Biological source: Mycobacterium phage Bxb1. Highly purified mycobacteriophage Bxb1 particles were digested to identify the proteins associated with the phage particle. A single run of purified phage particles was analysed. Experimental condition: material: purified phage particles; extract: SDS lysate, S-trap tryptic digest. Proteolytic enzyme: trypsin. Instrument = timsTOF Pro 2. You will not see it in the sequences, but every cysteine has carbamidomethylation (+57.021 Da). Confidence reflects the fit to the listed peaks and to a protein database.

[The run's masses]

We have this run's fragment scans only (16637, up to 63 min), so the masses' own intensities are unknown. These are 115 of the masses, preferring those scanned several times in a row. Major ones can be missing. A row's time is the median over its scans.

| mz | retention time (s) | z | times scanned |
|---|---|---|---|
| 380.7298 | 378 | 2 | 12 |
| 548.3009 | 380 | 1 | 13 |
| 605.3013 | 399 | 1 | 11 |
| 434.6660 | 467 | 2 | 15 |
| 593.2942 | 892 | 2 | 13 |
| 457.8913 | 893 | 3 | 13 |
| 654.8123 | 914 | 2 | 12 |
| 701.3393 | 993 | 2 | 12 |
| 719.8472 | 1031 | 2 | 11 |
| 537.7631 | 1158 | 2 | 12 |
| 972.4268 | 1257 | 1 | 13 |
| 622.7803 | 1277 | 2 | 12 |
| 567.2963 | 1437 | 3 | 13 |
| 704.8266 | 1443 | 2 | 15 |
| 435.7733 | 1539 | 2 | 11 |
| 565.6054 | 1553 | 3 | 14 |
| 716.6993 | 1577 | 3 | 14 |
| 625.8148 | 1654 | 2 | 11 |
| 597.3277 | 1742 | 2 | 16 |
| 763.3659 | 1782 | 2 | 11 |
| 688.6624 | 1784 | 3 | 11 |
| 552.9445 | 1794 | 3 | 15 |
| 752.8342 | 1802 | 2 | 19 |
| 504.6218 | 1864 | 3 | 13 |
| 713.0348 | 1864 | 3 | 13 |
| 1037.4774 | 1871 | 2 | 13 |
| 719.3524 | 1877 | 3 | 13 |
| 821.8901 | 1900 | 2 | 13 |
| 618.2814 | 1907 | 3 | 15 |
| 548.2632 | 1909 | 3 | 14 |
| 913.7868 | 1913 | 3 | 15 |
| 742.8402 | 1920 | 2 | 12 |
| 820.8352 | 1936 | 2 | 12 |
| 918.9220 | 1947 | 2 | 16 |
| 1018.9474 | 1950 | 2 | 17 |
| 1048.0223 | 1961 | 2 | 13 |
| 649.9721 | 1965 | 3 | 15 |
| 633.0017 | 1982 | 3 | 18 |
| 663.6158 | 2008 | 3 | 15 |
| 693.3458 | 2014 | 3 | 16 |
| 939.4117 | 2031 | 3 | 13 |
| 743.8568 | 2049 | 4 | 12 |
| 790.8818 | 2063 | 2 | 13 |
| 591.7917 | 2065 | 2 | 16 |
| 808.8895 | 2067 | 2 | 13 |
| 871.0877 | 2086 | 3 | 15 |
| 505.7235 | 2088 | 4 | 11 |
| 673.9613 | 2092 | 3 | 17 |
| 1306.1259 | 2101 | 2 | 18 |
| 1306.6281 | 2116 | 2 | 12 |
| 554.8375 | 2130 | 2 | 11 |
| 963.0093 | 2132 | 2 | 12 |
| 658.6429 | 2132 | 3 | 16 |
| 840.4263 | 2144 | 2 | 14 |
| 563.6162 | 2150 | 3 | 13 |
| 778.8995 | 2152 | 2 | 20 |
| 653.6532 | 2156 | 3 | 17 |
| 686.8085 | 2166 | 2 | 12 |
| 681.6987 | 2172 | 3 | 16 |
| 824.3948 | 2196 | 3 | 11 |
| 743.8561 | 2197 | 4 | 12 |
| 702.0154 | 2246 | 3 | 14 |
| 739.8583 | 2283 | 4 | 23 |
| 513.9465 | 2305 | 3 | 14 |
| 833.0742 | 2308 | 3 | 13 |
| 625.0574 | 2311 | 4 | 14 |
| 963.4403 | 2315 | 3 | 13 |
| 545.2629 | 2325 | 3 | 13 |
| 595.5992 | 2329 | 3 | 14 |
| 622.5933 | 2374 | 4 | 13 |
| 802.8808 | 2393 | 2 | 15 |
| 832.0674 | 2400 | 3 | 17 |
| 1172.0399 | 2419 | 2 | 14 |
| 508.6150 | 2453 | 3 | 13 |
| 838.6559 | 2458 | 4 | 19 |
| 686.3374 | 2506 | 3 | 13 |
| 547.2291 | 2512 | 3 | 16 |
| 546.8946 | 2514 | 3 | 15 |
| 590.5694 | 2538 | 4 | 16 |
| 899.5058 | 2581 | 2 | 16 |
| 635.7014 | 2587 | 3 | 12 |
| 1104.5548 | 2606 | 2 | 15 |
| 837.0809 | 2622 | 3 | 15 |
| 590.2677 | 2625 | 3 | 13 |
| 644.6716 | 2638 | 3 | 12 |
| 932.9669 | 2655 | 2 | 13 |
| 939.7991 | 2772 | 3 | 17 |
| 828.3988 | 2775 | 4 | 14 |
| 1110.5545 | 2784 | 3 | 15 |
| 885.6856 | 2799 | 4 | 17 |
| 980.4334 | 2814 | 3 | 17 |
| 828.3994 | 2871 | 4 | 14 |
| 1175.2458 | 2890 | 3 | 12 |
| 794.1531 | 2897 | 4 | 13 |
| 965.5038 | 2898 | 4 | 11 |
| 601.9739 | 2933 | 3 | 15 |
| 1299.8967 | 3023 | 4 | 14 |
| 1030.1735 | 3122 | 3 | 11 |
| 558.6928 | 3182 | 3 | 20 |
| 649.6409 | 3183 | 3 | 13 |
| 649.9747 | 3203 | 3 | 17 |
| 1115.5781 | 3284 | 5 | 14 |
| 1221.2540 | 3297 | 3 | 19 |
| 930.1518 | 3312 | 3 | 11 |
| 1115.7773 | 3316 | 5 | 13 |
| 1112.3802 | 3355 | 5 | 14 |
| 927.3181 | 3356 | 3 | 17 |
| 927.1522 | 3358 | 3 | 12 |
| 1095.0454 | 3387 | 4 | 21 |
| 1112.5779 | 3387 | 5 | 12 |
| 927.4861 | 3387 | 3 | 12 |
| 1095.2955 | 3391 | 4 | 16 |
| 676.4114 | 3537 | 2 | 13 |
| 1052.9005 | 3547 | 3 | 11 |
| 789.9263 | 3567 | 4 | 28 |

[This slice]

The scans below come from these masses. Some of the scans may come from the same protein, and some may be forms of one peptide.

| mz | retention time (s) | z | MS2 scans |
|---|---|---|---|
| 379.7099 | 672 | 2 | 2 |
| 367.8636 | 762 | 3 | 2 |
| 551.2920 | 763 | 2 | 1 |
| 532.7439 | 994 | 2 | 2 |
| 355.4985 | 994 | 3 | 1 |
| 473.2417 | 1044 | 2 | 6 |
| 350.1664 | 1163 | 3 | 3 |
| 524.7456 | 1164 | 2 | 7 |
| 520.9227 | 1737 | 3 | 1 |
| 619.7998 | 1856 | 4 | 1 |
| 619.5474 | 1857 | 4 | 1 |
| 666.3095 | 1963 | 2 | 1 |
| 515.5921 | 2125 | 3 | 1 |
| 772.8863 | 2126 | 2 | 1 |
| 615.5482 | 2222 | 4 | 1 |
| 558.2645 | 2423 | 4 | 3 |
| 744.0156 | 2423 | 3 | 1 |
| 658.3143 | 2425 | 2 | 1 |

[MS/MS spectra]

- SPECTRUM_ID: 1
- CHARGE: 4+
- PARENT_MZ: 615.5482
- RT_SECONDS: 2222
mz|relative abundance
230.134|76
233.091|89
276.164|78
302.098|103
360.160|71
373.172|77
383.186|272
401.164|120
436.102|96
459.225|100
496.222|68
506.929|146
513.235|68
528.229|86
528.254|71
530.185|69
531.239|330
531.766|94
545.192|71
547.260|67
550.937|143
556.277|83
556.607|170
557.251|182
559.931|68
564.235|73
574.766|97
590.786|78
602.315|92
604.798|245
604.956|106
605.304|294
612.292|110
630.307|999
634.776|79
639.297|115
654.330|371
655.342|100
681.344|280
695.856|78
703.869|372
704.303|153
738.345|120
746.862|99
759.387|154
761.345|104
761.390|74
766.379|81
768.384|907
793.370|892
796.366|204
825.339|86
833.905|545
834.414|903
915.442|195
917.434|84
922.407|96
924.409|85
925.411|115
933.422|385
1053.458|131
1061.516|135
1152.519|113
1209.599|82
Explained peaks: 302.098 = int(EGD), 360.160 = int(MEV), 401.164 = int(EGDV), 459.225 = int(MEVV), 513.235 = b(5)-H2O, 528.254 = int(FKHD), 531.239 = b(5), 556.277 = y(13)^3+, 602.315 = a(6), 604.798 = y(9)^2+, 605.304 = y(9)^2+ 13C, 612.292 = b(6)-H2O, 630.307 = b(6), 654.330 = y(10)^2+, 681.344 = y(5), 703.869 = y(11)^2+, 759.387 = y(12)-H2O^2+, 768.384 = y(12)^2+, 793.370 = b(7), 796.366 = y(6), 833.905 = y(13)^2+, 915.442 = y(14)^2+, 924.409 = b(8), 933.422 = y(7), 1053.458 = b(9), 1061.516 = y(8), 1152.519 = b(10)
Peptide: TKEGDVYMEVVFKHDYEELK
How sure: 99%
Lower-ranked matches: none in contention

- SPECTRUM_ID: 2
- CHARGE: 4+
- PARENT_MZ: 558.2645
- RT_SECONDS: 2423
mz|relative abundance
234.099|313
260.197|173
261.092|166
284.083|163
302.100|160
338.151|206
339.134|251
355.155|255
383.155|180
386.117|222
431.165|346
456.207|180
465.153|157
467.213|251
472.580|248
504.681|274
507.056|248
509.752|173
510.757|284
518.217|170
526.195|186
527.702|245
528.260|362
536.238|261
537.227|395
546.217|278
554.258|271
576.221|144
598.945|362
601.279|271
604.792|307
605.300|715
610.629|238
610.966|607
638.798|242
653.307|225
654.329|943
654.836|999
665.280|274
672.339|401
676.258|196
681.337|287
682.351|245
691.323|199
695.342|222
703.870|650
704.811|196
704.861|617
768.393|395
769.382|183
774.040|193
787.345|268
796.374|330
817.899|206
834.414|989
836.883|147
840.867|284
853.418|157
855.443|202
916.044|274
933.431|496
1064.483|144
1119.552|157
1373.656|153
Against scan 1, this peptide measures about 229.13 Da lighter. The peaks in common include scan 1's y(5), y(6), y(7), y(9)^2+, y(10)^2+, y(11)^2+ and y(12)^2+. Moved by the same mass: scan 1's b(5) to 302.100 (b(3) here).
Explained peaks: 260.197 = y(2), 284.083 = b(3)-H2O, 302.100 = b(3), 383.155 = b(4)-H2O, 467.213 = y(7)^2+, 528.260 = int(FKHD), 546.217 = b(5)-H2O, 604.792 = y(9)^2+, 610.629 = y(14)^3+, 654.329 = y(10)^2+, 654.836 = y(10)^2+ 13C, 681.337 = y(5), 703.870 = y(11)^2+, 768.393 = y(12)^2+, 796.374 = y(6), 933.431 = y(7)
Peptide: EGDVYMEVVFKHDYEELK
How sure: 99%
Lower-ranked matches: none in contention

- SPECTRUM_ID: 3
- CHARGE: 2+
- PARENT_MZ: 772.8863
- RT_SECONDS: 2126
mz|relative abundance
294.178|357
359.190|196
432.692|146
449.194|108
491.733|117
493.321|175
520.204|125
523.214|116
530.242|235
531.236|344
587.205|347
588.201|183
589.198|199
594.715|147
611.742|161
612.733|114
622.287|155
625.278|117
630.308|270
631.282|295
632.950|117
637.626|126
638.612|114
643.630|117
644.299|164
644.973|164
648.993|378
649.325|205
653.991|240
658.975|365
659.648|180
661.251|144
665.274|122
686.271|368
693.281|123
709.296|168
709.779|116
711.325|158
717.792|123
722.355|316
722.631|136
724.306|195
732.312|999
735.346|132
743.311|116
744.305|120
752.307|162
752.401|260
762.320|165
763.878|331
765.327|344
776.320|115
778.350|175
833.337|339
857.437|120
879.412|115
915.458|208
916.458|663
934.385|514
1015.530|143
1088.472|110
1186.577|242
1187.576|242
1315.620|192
Explained peaks: 294.178 = y(2), 359.190 = b(3), 531.236 = b(5), 630.308 = b(6), 722.355 = y(12)^2+, 752.401 = y(6), 763.878 = parent-H2O^2+, 915.458 = y(7), 1186.577 = y(10), 1187.576 = y(10) 13C, 1315.620 = y(11)
Peptide: TKEGDVYMEVVFK
How sure: 99%
Lower-ranked matches: none in contention

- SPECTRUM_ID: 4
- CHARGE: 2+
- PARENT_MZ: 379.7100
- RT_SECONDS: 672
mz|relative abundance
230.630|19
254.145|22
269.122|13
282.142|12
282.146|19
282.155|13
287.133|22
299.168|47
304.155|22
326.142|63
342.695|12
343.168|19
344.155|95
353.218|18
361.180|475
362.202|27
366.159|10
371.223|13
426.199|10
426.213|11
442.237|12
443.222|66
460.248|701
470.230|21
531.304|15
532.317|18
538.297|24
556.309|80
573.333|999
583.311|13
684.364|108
Explained peaks: 230.630 = y(4)^2+, 282.146 = b(3)-NH3, 287.133 = y(2)-NH3, 299.168 = b(3), 304.155 = y(2), 343.168 = y(3)-H2O, 344.155 = y(3)-NH3, 361.180 = y(3), 442.237 = y(4)-H2O, 443.222 = y(4)-NH3, 460.248 = y(4), 556.309 = y(5)-NH3, 573.333 = y(5), 684.364 = y(6)-NH3
Peptide: GQLVGER
How sure: 98%
Lower-ranked matches: none in contention

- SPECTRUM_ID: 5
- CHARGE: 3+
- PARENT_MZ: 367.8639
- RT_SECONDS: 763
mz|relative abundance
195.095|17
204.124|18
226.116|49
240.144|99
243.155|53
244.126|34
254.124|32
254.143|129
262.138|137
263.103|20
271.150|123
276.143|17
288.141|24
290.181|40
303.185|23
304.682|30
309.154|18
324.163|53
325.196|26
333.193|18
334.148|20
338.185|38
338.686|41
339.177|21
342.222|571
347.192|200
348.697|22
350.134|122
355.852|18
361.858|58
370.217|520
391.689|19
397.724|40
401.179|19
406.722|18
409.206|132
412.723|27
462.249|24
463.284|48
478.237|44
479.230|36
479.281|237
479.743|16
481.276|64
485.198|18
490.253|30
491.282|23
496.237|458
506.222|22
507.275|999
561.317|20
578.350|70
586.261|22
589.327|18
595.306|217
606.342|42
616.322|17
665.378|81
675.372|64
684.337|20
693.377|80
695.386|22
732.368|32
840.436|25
Explained peaks: 243.155 = a(2), 244.126 = y(2)-H2O, 254.124 = b(2)-NH3, 254.143 = b(4)^2+, 262.138 = y(2), 263.103 = int(FD), 271.150 = b(2), 324.163 = int(HVS), 338.185 = b(6)-H2O^2+, 342.222 = a(3), 347.192 = b(6)^2+, 350.134 = int(SFD), 361.858 = parent-H2O^3+, 370.217 = b(3), 409.206 = y(3), 478.237 = b(8)^2+, 479.281 = a(4), 490.253 = b(4)-NH3, 496.237 = y(4), 507.275 = b(4), 578.350 = a(5), 595.306 = y(5), 606.342 = b(5), 665.378 = a(6), 675.372 = b(6)-H2O, 693.377 = b(6), 732.368 = y(6), 840.436 = b(7)
Peptide: RNVHVSFDK
How sure: 99%
Lower-ranked matches: none in contention

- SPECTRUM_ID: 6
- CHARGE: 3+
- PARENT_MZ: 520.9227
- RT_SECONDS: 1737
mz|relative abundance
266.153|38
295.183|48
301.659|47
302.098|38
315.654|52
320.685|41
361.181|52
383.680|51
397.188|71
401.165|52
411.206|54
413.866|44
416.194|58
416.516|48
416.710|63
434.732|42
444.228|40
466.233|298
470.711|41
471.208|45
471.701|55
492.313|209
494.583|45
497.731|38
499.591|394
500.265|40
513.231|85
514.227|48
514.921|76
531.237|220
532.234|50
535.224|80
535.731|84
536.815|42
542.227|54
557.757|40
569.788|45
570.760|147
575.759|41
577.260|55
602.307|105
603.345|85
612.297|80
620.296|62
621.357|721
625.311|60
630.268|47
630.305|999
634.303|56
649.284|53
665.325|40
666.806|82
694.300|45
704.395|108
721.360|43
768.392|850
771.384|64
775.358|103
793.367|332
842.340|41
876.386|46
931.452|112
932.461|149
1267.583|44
Against scan 3, the neutral mass is about 15.99 Da heavier. Shared peaks include scan 3's b(5) and b(6). Shifted by that mass: that scan's y(6) to 768.392, y(7) to 931.452.
Explained peaks: 302.098 = int(EGD), 315.654 = b(6)^2+, 397.188 = b(7)^2+, 401.165 = int(EGDV), 466.233 = y(7)^2+, 470.711 = b(8)^2+, 492.313 = y(4), 499.591 = parent-CH4SO^3+, 513.231 = b(5)-H2O, 514.921 = parent-H2O^3+, 531.237 = b(5), 535.224 = b(9)^2+, 575.759 = b(10)-H2O^2+, 602.307 = a(6), 603.345 = y(5)-H2O, 612.297 = b(6)-H2O, 621.357 = y(5), 630.305 = b(6), 704.395 = y(6)-CH4SO, 721.360 = y(12)-H2O^2+, 768.392 = y(6), 775.358 = b(7)-H2O, 793.367 = b(7), 931.452 = y(7), 1267.583 = b(11)
Peptide: TKEGDVYM(+15.99)EVVFK
How sure: 99%
Lower-ranked matches: none in contention

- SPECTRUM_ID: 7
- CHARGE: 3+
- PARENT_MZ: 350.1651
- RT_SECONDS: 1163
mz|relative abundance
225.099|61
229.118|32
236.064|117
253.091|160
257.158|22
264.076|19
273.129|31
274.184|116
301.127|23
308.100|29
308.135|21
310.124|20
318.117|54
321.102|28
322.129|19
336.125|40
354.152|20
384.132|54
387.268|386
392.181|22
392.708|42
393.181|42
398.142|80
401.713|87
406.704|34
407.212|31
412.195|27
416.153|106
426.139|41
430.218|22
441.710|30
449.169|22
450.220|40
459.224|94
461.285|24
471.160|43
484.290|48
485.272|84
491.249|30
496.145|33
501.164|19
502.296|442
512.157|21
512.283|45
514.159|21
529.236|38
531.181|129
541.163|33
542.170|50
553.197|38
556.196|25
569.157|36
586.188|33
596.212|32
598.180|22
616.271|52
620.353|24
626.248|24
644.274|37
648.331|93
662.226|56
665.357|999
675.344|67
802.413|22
Explained peaks: 229.118 = int(DI), 253.091 = int(DH), 257.158 = y(2)-NH3, 274.184 = y(2), 301.127 = int(HY), 384.132 = b(3), 387.268 = y(3), 392.181 = int(YDI), 392.708 = y(6)-H2O^2+, 401.713 = y(6)^2+, 416.153 = int(DHY), 450.220 = y(7)-H2O^2+, 459.224 = y(7)^2+, 484.290 = y(4)-H2O, 485.272 = y(4)-NH3, 491.249 = int(YDIV), 502.296 = y(4), 529.236 = int(HYDI), 531.181 = int(DHYD), 648.331 = y(5)-NH3, 662.226 = b(5), 665.357 = y(5), 802.413 = y(6)
Peptide: MDHYDIVR
How sure: 99%
Lower-ranked matches: none in contention

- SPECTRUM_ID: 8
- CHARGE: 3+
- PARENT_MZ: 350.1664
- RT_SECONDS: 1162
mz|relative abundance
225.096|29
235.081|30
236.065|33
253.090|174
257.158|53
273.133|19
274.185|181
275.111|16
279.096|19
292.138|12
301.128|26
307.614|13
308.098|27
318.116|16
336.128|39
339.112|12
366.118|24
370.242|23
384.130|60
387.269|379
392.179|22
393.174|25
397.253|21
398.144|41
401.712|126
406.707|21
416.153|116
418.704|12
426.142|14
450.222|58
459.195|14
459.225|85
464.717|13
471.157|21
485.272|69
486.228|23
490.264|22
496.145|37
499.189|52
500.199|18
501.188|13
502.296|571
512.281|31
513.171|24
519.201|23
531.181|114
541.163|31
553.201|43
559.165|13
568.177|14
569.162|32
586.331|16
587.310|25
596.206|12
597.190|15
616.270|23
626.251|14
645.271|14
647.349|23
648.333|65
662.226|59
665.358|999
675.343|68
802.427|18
The same precursor as scan 7 and at about the same time. Shared peaks include that scan's b(3), b(5), y(2), y(3), y(4), y(5), y(6)^2+ and y(7)^2+.
Explained peaks: 225.096 = int(DH-CO), 253.090 = int(DH), 257.158 = y(2)-NH3, 273.133 = int(HY-CO), 274.185 = y(2), 279.096 = int(YD), 301.128 = int(HY), 366.118 = b(3)-H2O, 370.242 = y(3)-NH3, 384.130 = b(3), 387.269 = y(3), 392.179 = int(YDI), 401.712 = y(6)^2+, 416.153 = int(DHY), 450.222 = y(7)-H2O^2+, 459.225 = y(7)^2+, 485.272 = y(4)-NH3, 502.296 = y(4), 531.181 = int(DHYD), 647.349 = y(5)-H2O, 648.333 = y(5)-NH3, 662.226 = b(5), 665.358 = y(5)
Peptide: MDHYDIVR
How sure: 99%
Lower-ranked matches: none in contention

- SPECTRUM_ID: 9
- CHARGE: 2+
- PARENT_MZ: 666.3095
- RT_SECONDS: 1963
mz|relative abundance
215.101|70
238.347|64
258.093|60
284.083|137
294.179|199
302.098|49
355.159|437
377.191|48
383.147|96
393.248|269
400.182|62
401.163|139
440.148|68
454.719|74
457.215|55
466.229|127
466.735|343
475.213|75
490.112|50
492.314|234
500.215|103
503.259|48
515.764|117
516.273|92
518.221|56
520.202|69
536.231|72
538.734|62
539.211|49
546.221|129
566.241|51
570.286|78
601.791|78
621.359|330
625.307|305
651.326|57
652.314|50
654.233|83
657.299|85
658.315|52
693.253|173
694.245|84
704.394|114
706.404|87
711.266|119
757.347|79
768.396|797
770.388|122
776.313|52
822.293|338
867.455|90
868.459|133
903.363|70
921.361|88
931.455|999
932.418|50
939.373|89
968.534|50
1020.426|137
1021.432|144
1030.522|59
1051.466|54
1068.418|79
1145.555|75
Against scan 6, this peptide measures about 229.14 Da lighter. Shared peaks include that scan's y(4), y(5), y(6), y(7) and y(7)^2+. Shifted by that mass: scan 6's b(5) to 302.098 (b(3) here), b(6) to 401.163 (b(4) here).
Explained peaks: 215.101 = int(DV), 284.083 = b(3)-H2O, 294.179 = y(2), 302.098 = b(3), 393.248 = y(3), 401.163 = b(4), 440.148 = int(YM(+15.99)E), 466.229 = y(7)^2+, 492.314 = y(4), 515.764 = y(8)^2+, 539.211 = int(VYM(+15.99)E), 546.221 = b(5)-H2O, 601.791 = y(10)^2+, 621.359 = y(5), 657.299 = parent-H2O^2+, 693.253 = b(6)-H2O, 704.394 = y(6)-CH4SO, 711.266 = b(6), 768.396 = y(6), 822.293 = b(7)-H2O, 867.455 = y(7)-CH4SO, 921.361 = b(8)-H2O, 931.455 = y(7), 939.373 = b(8), 1020.426 = b(9)-H2O, 1021.432 = b(9)-H2O 13C, 1030.522 = y(8), 1145.555 = y(9)
Peptide: EGDVYM(+15.99)EVVFK
How sure: 99%
Lower-ranked matches: none in contention

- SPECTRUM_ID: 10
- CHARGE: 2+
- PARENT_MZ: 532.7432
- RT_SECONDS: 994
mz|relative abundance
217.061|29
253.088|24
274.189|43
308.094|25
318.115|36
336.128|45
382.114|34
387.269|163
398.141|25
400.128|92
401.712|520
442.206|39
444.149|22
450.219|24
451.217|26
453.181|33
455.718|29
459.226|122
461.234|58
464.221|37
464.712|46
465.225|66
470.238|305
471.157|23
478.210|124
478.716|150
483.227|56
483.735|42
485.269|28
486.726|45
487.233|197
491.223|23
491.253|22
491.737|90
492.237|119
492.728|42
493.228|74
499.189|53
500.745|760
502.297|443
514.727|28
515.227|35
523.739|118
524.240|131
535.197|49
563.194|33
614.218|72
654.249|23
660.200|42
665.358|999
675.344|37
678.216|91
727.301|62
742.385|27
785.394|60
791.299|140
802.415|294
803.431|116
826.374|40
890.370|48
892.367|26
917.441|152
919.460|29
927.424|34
Against scan 8, this peptide measures about 15.99 Da heavier. Recurring here: that scan's y(2), y(3), y(4), y(5), y(6)^2+ and y(7)^2+. Shifted by that mass: that scan's b(3) to 400.128, b(5) to 678.216.
Explained peaks: 274.189 = y(2), 336.128 = b(3)-CH4SO, 382.114 = b(3)-H2O, 387.269 = y(3), 400.128 = b(3), 401.712 = y(6)^2+, 450.219 = y(7)-H2O^2+, 459.226 = y(7)^2+, 485.269 = y(4)-NH3, 499.189 = b(4)-CH4SO, 500.745 = parent-CH4SO^2+, 502.297 = y(4), 523.739 = parent-H2O^2+, 524.240 = parent-H2O^2+ 13C, 535.197 = a(4), 563.194 = b(4), 614.218 = b(5)-CH4SO, 660.200 = b(5)-H2O, 665.358 = y(5), 678.216 = b(5), 727.301 = b(6)-CH4SO, 785.394 = y(6)-NH3, 791.299 = b(6), 802.415 = y(6), 826.374 = b(7)-CH4SO, 890.370 = b(7), 917.441 = y(7)
Peptide: M(+15.99)DHYDIVR
How sure: 99%
Lower-ranked matches: none in contention

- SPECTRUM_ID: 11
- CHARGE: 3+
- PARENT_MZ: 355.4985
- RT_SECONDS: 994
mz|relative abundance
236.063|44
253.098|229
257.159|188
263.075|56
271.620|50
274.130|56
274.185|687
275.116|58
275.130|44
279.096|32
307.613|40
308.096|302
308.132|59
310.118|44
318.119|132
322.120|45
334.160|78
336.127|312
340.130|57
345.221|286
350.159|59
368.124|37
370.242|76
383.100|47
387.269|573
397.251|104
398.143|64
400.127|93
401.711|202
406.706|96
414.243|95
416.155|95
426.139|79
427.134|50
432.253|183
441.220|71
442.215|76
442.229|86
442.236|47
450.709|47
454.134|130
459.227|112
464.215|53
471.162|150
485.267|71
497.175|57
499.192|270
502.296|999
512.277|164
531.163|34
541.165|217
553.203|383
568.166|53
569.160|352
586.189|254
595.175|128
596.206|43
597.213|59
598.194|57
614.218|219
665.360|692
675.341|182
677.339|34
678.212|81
Same neutral mass as scan 10, at another charge and at about the same time. Shared peaks include scan 10's b(3), b(5), y(2), y(3), y(4), y(5), y(6)^2+ and y(7)^2+.
Explained peaks: 257.159 = y(2)-NH3, 274.185 = y(2), 336.127 = b(3)-CH4SO, 370.242 = y(3)-NH3, 387.269 = y(3), 400.127 = b(3), 401.711 = y(6)^2+, 416.155 = int(DHY), 450.709 = y(7)-NH3^2+, 459.227 = y(7)^2+, 485.267 = y(4)-NH3, 499.192 = b(4)-CH4SO, 502.296 = y(4), 614.218 = b(5)-CH4SO, 665.360 = y(5), 678.212 = b(5)
Peptide: M(+15.99)DHYDIVR
How sure: 99%
Lower-ranked matches: none in contention

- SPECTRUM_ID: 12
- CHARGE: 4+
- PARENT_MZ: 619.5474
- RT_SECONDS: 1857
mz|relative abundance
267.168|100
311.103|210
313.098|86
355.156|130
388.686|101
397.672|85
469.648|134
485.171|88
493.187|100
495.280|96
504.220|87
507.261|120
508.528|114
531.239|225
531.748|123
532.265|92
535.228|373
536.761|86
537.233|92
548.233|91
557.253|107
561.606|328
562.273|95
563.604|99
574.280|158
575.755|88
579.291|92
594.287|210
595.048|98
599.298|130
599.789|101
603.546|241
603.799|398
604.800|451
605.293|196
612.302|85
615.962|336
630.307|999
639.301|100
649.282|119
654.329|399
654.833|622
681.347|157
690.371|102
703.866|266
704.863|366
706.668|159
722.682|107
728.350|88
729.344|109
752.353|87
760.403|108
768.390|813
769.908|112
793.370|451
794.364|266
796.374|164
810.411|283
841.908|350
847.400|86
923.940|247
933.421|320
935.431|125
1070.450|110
Against scan 1, the neutral mass is about 16.00 Da heavier. Shared peaks include scan 1's b(7), y(5), y(6), y(7), y(9)^2+, y(10)^2+, y(11)^2+ and y(12)^2+. Shifted by that mass, divided by the ion's charge: scan 1's y(13)^2+ to 841.908, y(13)^3+ to 561.606.
Explained peaks: 311.103 = int(YM(+15.99)), 531.239 = b(5), 535.228 = b(9)^2+, 561.606 = y(13)^3+, 575.755 = b(10)-H2O^2+, 594.287 = y(19)^4+, 603.546 = parent-CH4SO^4+, 603.799 = parent-CH4SO^4+ 13C, 604.800 = y(9)^2+, 612.302 = b(6)-H2O, 615.962 = y(14)^3+, 630.307 = b(6), 654.329 = y(10)^2+, 654.833 = y(10)^2+ 13C, 681.347 = y(5), 703.866 = y(11)^2+, 768.390 = y(12)^2+, 793.370 = b(7), 796.374 = y(6), 841.908 = y(13)^2+, 933.421 = y(7)
Peptide: TKEGDVYM(+15.99)EVVFKHDYEELK
How sure: 99%
Lower-ranked matches: none in contention

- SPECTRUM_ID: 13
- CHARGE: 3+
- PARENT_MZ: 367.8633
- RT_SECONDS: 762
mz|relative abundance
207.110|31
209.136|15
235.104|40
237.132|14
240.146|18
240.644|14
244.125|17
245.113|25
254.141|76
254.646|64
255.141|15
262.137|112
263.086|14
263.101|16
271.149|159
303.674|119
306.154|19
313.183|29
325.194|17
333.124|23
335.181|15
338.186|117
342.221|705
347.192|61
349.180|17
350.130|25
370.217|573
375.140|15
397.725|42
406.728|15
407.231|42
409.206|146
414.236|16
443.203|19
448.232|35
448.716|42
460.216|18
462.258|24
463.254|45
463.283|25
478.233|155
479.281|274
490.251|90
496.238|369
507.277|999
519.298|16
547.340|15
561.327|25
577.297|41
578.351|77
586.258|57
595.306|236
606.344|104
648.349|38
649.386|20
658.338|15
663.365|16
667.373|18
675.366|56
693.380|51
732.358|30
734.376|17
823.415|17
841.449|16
The same precursor as scan 5 and at about the same time. Shared peaks include scan 5's b(6), b(6)^2+, b(8)^2+, y(2), y(3), y(4), y(5) and y(6).
Explained peaks: 237.132 = int(VH), 244.125 = y(2)-H2O, 245.113 = y(2)-NH3, 254.141 = b(4)^2+, 262.137 = y(2), 263.101 = int(FD), 271.149 = b(2), 303.674 = b(5)^2+, 338.186 = b(6)-H2O^2+, 342.221 = a(3), 347.192 = b(6)^2+, 350.130 = int(SFD), 370.217 = b(3), 409.206 = y(3), 478.233 = b(8)^2+, 479.281 = a(4), 490.251 = b(4)-NH3, 496.238 = y(4), 507.277 = b(4), 577.297 = y(5)-H2O, 578.351 = a(5), 595.306 = y(5), 606.344 = b(5), 675.366 = b(6)-H2O, 693.380 = b(6), 732.358 = y(6), 823.415 = b(7)-NH3
Peptide: RNVHVSFDK
How sure: 99%
Lower-ranked matches: none in contention

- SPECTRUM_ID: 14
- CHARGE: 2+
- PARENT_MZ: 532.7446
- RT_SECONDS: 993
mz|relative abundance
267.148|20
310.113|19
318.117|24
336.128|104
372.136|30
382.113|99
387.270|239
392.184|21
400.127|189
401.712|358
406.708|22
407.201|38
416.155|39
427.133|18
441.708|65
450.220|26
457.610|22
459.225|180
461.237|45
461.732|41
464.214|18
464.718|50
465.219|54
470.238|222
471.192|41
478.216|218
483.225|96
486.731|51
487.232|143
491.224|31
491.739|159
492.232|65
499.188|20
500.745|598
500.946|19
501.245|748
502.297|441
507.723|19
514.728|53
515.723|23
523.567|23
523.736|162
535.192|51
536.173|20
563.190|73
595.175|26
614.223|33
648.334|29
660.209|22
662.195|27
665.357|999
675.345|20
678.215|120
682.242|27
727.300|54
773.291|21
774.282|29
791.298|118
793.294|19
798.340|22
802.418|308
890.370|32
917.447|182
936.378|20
The same neutral mass as scan 11, in a different charge state and at about the same time. The peaks in common include scan 11's b(3), b(5), y(3), y(4), y(5), y(6)^2+ and y(7)^2+.
Explained peaks: 336.128 = b(3)-CH4SO, 372.136 = a(3), 382.113 = b(3)-H2O, 387.270 = y(3), 400.127 = b(3), 401.712 = y(6)^2+, 416.155 = int(DHY), 450.220 = y(7)-H2O^2+, 459.225 = y(7)^2+, 499.188 = b(4)-CH4SO, 500.745 = parent-CH4SO^2+, 501.245 = parent-CH4SO^2+ 13C, 502.297 = y(4), 523.736 = parent-H2O^2+, 535.192 = a(4), 563.190 = b(4), 648.334 = y(5)-NH3, 660.209 = b(5)-H2O, 665.357 = y(5), 678.215 = b(5), 727.300 = b(6)-CH4SO, 773.291 = b(6)-H2O, 791.298 = b(6), 802.418 = y(6), 890.370 = b(7), 917.447 = y(7)
Peptide: M(+15.99)DHYDIVR
How sure: 99%
Lower-ranked matches: none in contention

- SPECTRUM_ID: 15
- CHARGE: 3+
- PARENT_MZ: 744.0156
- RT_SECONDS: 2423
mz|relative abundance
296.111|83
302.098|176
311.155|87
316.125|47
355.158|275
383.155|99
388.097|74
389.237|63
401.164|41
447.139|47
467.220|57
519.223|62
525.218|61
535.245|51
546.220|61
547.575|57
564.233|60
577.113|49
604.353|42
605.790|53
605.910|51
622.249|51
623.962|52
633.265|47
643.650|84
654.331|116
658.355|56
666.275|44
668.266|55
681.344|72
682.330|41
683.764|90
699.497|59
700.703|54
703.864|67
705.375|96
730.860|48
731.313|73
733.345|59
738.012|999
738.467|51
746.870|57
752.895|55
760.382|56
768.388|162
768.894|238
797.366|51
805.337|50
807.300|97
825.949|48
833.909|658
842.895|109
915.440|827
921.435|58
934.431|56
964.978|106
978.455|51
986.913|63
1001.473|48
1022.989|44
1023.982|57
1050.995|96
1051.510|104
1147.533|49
Same neutral mass as scan 2, at another charge and at about the same time. Recurring here: scan 2's b(3), y(5), y(7)^2+, y(10)^2+, y(11)^2+ and y(12)^2+.
Explained peaks: 302.098 = b(3), 383.155 = b(4)-H2O, 389.237 = y(3), 401.164 = b(4), 467.220 = y(7)^2+, 546.220 = b(5)-H2O, 564.233 = b(5), 643.650 = y(15)^3+, 654.331 = y(10)^2+, 681.344 = y(5), 703.864 = y(11)^2+, 738.012 = parent-H2O^3+, 768.388 = y(12)^2+, 768.894 = y(12)^2+ 13C, 833.909 = y(13)^2+, 915.440 = y(14)^2+, 964.978 = y(15)^2+, 1050.995 = y(17)^2+
Peptide: EGDVYMEVVFKHDYEELK
How sure: 99%
Lower-ranked matches: none in contention

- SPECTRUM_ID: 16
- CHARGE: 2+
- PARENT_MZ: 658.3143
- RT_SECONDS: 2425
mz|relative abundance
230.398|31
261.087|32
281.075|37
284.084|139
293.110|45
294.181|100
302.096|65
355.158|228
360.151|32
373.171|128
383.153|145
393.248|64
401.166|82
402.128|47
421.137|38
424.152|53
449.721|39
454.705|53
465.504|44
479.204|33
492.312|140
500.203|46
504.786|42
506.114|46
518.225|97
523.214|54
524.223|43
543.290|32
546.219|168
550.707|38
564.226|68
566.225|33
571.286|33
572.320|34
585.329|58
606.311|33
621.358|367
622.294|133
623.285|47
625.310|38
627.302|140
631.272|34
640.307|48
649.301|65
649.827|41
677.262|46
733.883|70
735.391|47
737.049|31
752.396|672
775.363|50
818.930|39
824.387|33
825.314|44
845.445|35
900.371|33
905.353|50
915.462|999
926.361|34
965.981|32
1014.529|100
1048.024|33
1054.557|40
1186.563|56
Relative to scan 9, the neutral mass is about 15.99 Da lighter. Recurring here: scan 9's b(3), b(4), y(2), y(3), y(4) and y(5). Shifted by that mass: scan 9's y(6) to 752.396, y(7) to 915.462, y(8) to 1014.529.
Explained peaks: 261.087 = int(ME), 284.084 = b(3)-H2O, 294.181 = y(2), 302.096 = b(3), 373.171 = a(4), 383.153 = b(4)-H2O, 393.248 = y(3), 401.166 = b(4), 424.152 = int(YME), 449.721 = y(7)-NH3^2+, 492.312 = y(4), 546.219 = b(5)-H2O, 564.226 = b(5), 621.358 = y(5), 649.301 = parent-H2O^2+, 677.262 = b(6)-H2O, 752.396 = y(6), 905.353 = b(8)-H2O, 915.462 = y(7), 1014.529 = y(8), 1186.563 = y(10)
Peptide: EGDVYMEVVFK
How sure: 99%
Lower-ranked matches: none in contention

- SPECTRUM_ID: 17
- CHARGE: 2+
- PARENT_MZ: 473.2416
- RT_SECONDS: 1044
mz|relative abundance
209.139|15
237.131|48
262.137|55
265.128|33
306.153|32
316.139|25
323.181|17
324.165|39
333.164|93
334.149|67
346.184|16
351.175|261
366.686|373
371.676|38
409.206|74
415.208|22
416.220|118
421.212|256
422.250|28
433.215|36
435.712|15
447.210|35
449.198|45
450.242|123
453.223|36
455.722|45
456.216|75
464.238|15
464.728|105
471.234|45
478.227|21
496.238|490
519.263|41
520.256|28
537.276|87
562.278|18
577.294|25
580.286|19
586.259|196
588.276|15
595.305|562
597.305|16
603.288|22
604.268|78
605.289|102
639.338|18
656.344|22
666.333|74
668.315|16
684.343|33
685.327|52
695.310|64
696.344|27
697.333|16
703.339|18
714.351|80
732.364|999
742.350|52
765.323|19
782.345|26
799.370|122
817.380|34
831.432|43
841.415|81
Relative to scan 13, the neutral mass is about 156.10 Da lighter. The peaks in common include that scan's y(2), y(3), y(4), y(5) and y(6). Shifted by that mass: scan 13's b(4) to 351.175 (b(3) here), b(5) to 450.242 (b(4) here), b(6) to 537.276 (b(5) here).
Explained peaks: 209.139 = int(VH-CO), 237.131 = int(VH), 262.137 = y(2), 306.153 = int(HVS-H2O), 323.181 = a(3), 324.165 = int(HVS), 333.164 = b(3)-H2O, 334.149 = b(3)-NH3, 351.175 = b(3), 366.686 = y(6)^2+, 409.206 = y(3), 416.220 = y(7)^2+, 422.250 = a(4), 433.215 = b(4)-NH3, 449.198 = int(VSFD), 450.242 = b(4), 464.238 = parent-H2O^2+, 464.728 = parent-NH3^2+, 471.234 = int(HVSF), 478.227 = y(4)-H2O, 496.238 = y(4), 519.263 = b(5)-H2O, 537.276 = b(5), 577.294 = y(5)-H2O, 595.305 = y(5), 656.344 = a(6), 666.333 = b(6)-H2O, 684.343 = b(6), 714.351 = y(6)-H2O, 732.364 = y(6), 782.345 = b(7)-NH3, 799.370 = b(7), 831.432 = y(7)
Peptide: NVHVSFDK
How sure: 99%
Lower-ranked matches: none in contention

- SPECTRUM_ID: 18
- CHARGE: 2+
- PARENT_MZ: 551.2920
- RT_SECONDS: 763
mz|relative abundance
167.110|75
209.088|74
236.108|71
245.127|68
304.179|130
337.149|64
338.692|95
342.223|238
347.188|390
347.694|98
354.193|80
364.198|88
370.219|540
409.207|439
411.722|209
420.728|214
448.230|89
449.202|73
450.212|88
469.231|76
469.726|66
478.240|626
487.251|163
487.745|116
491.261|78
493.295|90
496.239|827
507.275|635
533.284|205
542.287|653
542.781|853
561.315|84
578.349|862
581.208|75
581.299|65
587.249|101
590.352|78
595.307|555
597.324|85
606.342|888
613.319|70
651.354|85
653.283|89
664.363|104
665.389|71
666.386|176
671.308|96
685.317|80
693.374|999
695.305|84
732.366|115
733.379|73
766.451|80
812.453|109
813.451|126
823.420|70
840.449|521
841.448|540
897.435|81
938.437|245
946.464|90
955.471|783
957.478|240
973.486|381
The same neutral mass as scan 5, at another charge and at about the same time. The peaks in common include scan 5's b(6), b(6)^2+, b(7), b(8)^2+, y(3), y(4), y(5) and y(6).
Explained peaks: 342.223 = a(3), 347.188 = b(6)^2+, 370.219 = b(3), 409.207 = y(3), 411.722 = b(7)-H2O^2+, 420.728 = b(7)^2+, 449.202 = int(VSFD), 469.231 = b(8)-H2O^2+, 469.726 = b(8)-NH3^2+, 478.240 = b(8)^2+, 496.239 = y(4), 507.275 = b(4), 542.287 = parent-H2O^2+, 542.781 = parent-NH3^2+, 578.349 = a(5), 595.307 = y(5), 606.342 = b(5), 693.374 = b(6), 732.366 = y(6), 812.453 = a(7), 823.420 = b(7)-NH3, 840.449 = b(7), 841.448 = b(7) 13C, 938.437 = b(8)-NH3, 955.471 = b(8)
Peptide: RNVHVSFDK
How sure: 99%
Lower-ranked matches: none in contention

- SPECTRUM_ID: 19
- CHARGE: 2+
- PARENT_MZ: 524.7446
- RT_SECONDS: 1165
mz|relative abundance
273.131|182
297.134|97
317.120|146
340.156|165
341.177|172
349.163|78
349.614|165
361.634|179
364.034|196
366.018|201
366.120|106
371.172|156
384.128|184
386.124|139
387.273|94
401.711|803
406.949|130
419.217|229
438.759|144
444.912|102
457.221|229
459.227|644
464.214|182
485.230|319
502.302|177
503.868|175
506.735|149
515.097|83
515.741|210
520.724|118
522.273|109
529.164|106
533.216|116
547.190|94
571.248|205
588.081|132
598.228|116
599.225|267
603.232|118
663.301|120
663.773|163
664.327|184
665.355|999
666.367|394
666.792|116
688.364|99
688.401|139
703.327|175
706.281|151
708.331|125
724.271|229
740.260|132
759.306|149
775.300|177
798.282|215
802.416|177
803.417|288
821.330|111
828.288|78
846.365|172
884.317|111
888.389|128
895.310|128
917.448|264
Same neutral mass as scan 7, in a different charge state and at about the same time. Recurring here: scan 7's b(3), y(3), y(4), y(5), y(6), y(6)^2+ and y(7)^2+.
Explained peaks: 366.120 = b(3)-H2O, 384.128 = b(3), 387.273 = y(3), 401.711 = y(6)^2+, 459.227 = y(7)^2+, 502.302 = y(4), 515.741 = parent-H2O^2+, 547.190 = b(4), 665.355 = y(5), 775.300 = b(6), 802.416 = y(6), 917.448 = y(7)
Peptide: MDHYDIVR
How sure: 99%
Lower-ranked matches: none in contention

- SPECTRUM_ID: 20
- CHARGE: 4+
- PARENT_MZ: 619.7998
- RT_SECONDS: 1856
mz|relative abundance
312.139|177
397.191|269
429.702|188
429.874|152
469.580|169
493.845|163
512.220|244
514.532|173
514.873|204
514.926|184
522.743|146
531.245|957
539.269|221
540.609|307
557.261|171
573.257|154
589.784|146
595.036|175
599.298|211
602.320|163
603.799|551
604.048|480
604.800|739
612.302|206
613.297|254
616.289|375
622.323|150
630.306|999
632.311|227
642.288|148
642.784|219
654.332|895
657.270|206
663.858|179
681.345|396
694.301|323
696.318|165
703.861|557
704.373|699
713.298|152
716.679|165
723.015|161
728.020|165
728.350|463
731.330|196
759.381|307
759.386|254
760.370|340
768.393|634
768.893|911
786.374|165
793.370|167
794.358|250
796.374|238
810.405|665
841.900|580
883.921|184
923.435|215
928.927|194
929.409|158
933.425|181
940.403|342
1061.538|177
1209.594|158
Explained peaks: 397.191 = b(7)^2+, 469.580 = y(11)^3+, 514.926 = b(13)^3+, 531.245 = b(5), 604.800 = y(9)^2+, 612.302 = b(6)-H2O, 630.306 = b(6), 654.332 = y(10)^2+, 681.345 = y(5), 696.318 = b(17)^3+, 703.861 = y(11)^2+, 759.386 = y(12)-H2O^2+, 768.393 = y(12)^2+, 768.893 = y(12)^2+ 13C, 793.370 = b(7), 796.374 = y(6), 841.900 = y(13)^2+, 923.435 = y(14)^2+, 933.425 = y(7), 940.403 = b(8), 1061.538 = y(8)
Peptide: TKEGDVYM(+15.99)EVVFKHDYEELK at M+1
How sure: 99%
Lower-ranked matches: none in contention

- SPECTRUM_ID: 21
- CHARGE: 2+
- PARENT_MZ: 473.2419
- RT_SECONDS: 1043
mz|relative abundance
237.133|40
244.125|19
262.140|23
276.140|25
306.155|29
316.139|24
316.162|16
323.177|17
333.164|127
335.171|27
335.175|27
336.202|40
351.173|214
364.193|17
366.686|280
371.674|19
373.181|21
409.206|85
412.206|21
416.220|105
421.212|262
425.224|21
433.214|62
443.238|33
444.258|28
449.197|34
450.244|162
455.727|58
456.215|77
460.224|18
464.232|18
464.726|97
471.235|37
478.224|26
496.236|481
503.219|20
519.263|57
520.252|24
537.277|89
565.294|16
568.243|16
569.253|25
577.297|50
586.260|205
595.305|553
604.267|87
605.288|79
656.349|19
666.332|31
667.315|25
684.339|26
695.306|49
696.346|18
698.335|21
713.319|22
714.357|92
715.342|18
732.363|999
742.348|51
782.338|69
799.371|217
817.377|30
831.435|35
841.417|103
Same precursor as scan 17 and at about the same time. The peaks in common include scan 17's y(2), y(3), y(4), y(5), y(6), y(6)^2+, y(7) and y(7)^2+.
Explained peaks: 237.133 = int(VH), 244.125 = y(2)-H2O, 262.140 = y(2), 323.177 = a(3), 333.164 = b(3)-H2O, 336.202 = int(VHV), 351.173 = b(3), 366.686 = y(6)^2+, 409.206 = y(3), 416.220 = y(7)^2+, 433.214 = b(4)-NH3, 450.244 = b(4), 464.232 = parent-H2O^2+, 464.726 = parent-NH3^2+, 471.235 = int(HVSF), 478.224 = y(4)-H2O, 496.236 = y(4), 519.263 = b(5)-H2O, 520.252 = b(5)-NH3, 537.277 = b(5), 577.297 = y(5)-H2O, 595.305 = y(5), 656.349 = a(6), 666.332 = b(6)-H2O, 667.315 = b(6)-NH3, 684.339 = b(6), 714.357 = y(6)-H2O, 715.342 = y(6)-NH3, 732.363 = y(6), 782.338 = b(7)-NH3, 799.371 = b(7), 831.435 = y(7)
Peptide: NVHVSFDK
How sure: 99%
Lower-ranked matches: none in contention

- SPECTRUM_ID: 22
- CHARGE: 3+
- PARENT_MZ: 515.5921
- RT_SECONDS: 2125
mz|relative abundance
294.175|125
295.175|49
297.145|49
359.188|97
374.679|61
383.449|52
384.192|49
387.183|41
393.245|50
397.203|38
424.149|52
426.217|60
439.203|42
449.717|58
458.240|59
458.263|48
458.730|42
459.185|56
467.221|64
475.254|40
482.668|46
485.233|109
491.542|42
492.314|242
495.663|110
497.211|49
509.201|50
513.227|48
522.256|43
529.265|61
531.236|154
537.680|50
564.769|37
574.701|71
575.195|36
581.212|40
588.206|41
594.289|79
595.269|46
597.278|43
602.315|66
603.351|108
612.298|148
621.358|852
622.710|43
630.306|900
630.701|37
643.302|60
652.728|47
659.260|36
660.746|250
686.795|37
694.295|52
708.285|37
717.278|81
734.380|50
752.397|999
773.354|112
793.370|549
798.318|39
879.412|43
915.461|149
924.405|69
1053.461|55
Same neutral mass as scan 3, in a different charge state and at about the same time. Recurring here: that scan's b(3), b(5), b(6), y(2), y(6) and y(7).
Explained peaks: 294.175 = y(2), 359.188 = b(3), 393.245 = y(3), 424.149 = int(YME), 449.717 = y(7)-NH3^2+, 458.240 = y(7)^2+, 475.254 = int(EVVF), 492.314 = y(4), 509.201 = int(DVYM), 513.227 = b(5)-H2O, 531.236 = b(5), 602.315 = a(6), 603.351 = y(5)-H2O, 612.298 = b(6)-H2O, 621.358 = y(5), 630.306 = b(6), 734.380 = y(6)-H2O, 752.397 = y(6), 793.370 = b(7), 915.461 = y(7), 924.405 = b(8), 1053.461 = b(9)
Peptide: TKEGDVYMEVVFK
How sure: 99%
Lower-ranked matches: none in contention

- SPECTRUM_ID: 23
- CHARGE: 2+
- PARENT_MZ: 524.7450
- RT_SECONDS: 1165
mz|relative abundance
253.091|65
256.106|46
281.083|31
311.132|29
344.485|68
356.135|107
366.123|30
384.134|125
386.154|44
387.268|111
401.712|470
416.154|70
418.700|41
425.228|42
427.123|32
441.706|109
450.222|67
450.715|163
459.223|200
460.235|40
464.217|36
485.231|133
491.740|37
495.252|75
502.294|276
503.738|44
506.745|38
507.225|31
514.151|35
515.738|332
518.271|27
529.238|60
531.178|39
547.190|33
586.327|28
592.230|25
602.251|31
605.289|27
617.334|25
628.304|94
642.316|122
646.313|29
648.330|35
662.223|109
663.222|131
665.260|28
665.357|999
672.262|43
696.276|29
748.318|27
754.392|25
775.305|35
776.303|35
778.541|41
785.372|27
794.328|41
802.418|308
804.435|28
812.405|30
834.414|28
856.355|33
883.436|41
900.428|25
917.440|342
The same precursor as scan 19 and at about the same time. Recurring here: scan 19's b(6), y(3), y(4), y(5), y(6), y(6)^2+, y(7) and y(7)^2+.
Explained peaks: 253.091 = int(DH), 356.135 = a(3), 366.123 = b(3)-H2O, 384.134 = b(3), 387.268 = y(3), 401.712 = y(6)^2+, 416.154 = int(DHY), 450.222 = y(7)-H2O^2+, 450.715 = y(7)-NH3^2+, 459.223 = y(7)^2+, 502.294 = y(4), 515.738 = parent-H2O^2+, 529.238 = int(HYDI), 531.178 = int(DHYD), 547.190 = b(4), 648.330 = y(5)-NH3, 662.223 = b(5), 665.357 = y(5), 775.305 = b(6), 802.418 = y(6), 856.355 = b(7)-H2O, 900.428 = y(7)-NH3, 917.440 = y(7)
Peptide: MDHYDIVR
How sure: 99%
Lower-ranked matches: none in contention

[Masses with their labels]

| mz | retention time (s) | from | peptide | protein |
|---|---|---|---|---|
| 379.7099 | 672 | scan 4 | GQLVGER | Minor tail protein (Q9B096) |
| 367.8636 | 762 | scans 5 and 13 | RNVHVSFDK | Minor tail protein (Q9B096) |
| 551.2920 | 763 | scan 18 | RNVHVSFDK | Minor tail protein (Q9B096) |
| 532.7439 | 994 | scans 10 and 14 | M(+15.99)DHYDIVR | Minor tail protein (Q9B096) |
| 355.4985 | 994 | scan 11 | M(+15.99)DHYDIVR | Minor tail protein (Q9B096) |
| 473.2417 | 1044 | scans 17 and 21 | NVHVSFDK | Minor tail protein (Q9B096) |
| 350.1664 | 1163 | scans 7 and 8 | MDHYDIVR | Minor tail protein (Q9B096) |
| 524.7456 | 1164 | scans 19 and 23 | MDHYDIVR | Minor tail protein (Q9B096) |
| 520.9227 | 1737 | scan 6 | TKEGDVYM(+15.99)EVVFK | Minor tail protein (Q9B096) |
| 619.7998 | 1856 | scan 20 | TKEGDVYM(+15.99)EVVFKHDYEELK at M+1 | Minor tail protein (Q9B096) |
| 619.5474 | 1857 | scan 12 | TKEGDVYM(+15.99)EVVFKHDYEELK | Minor tail protein (Q9B096) |
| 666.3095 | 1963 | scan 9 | EGDVYM(+15.99)EVVFK | Minor tail protein (Q9B096) |
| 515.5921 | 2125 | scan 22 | TKEGDVYMEVVFK | Minor tail protein (Q9B096) |
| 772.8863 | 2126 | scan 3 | TKEGDVYMEVVFK | Minor tail protein (Q9B096) |
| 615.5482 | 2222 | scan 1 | TKEGDVYMEVVFKHDYEELK | Minor tail protein (Q9B096) |
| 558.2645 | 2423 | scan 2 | EGDVYMEVVFKHDYEELK | Minor tail protein (Q9B096) |
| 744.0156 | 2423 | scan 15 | EGDVYMEVVFKHDYEELK | Minor tail protein (Q9B096) |
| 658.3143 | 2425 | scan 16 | EGDVYMEVVFK | Minor tail protein (Q9B096) |

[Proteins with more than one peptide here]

- Scans 1, 2, 3, 4, 5, 6, 7, 8, 9, 10, 11, 12, 13, 14, 15, 16, 17, 18, 19, 20, 21, 22 and 23: 8 peptides of Minor tail protein (25, Q9B096). These scans cover residues 49-55, 92-100 and 109-136 of its 600 residues.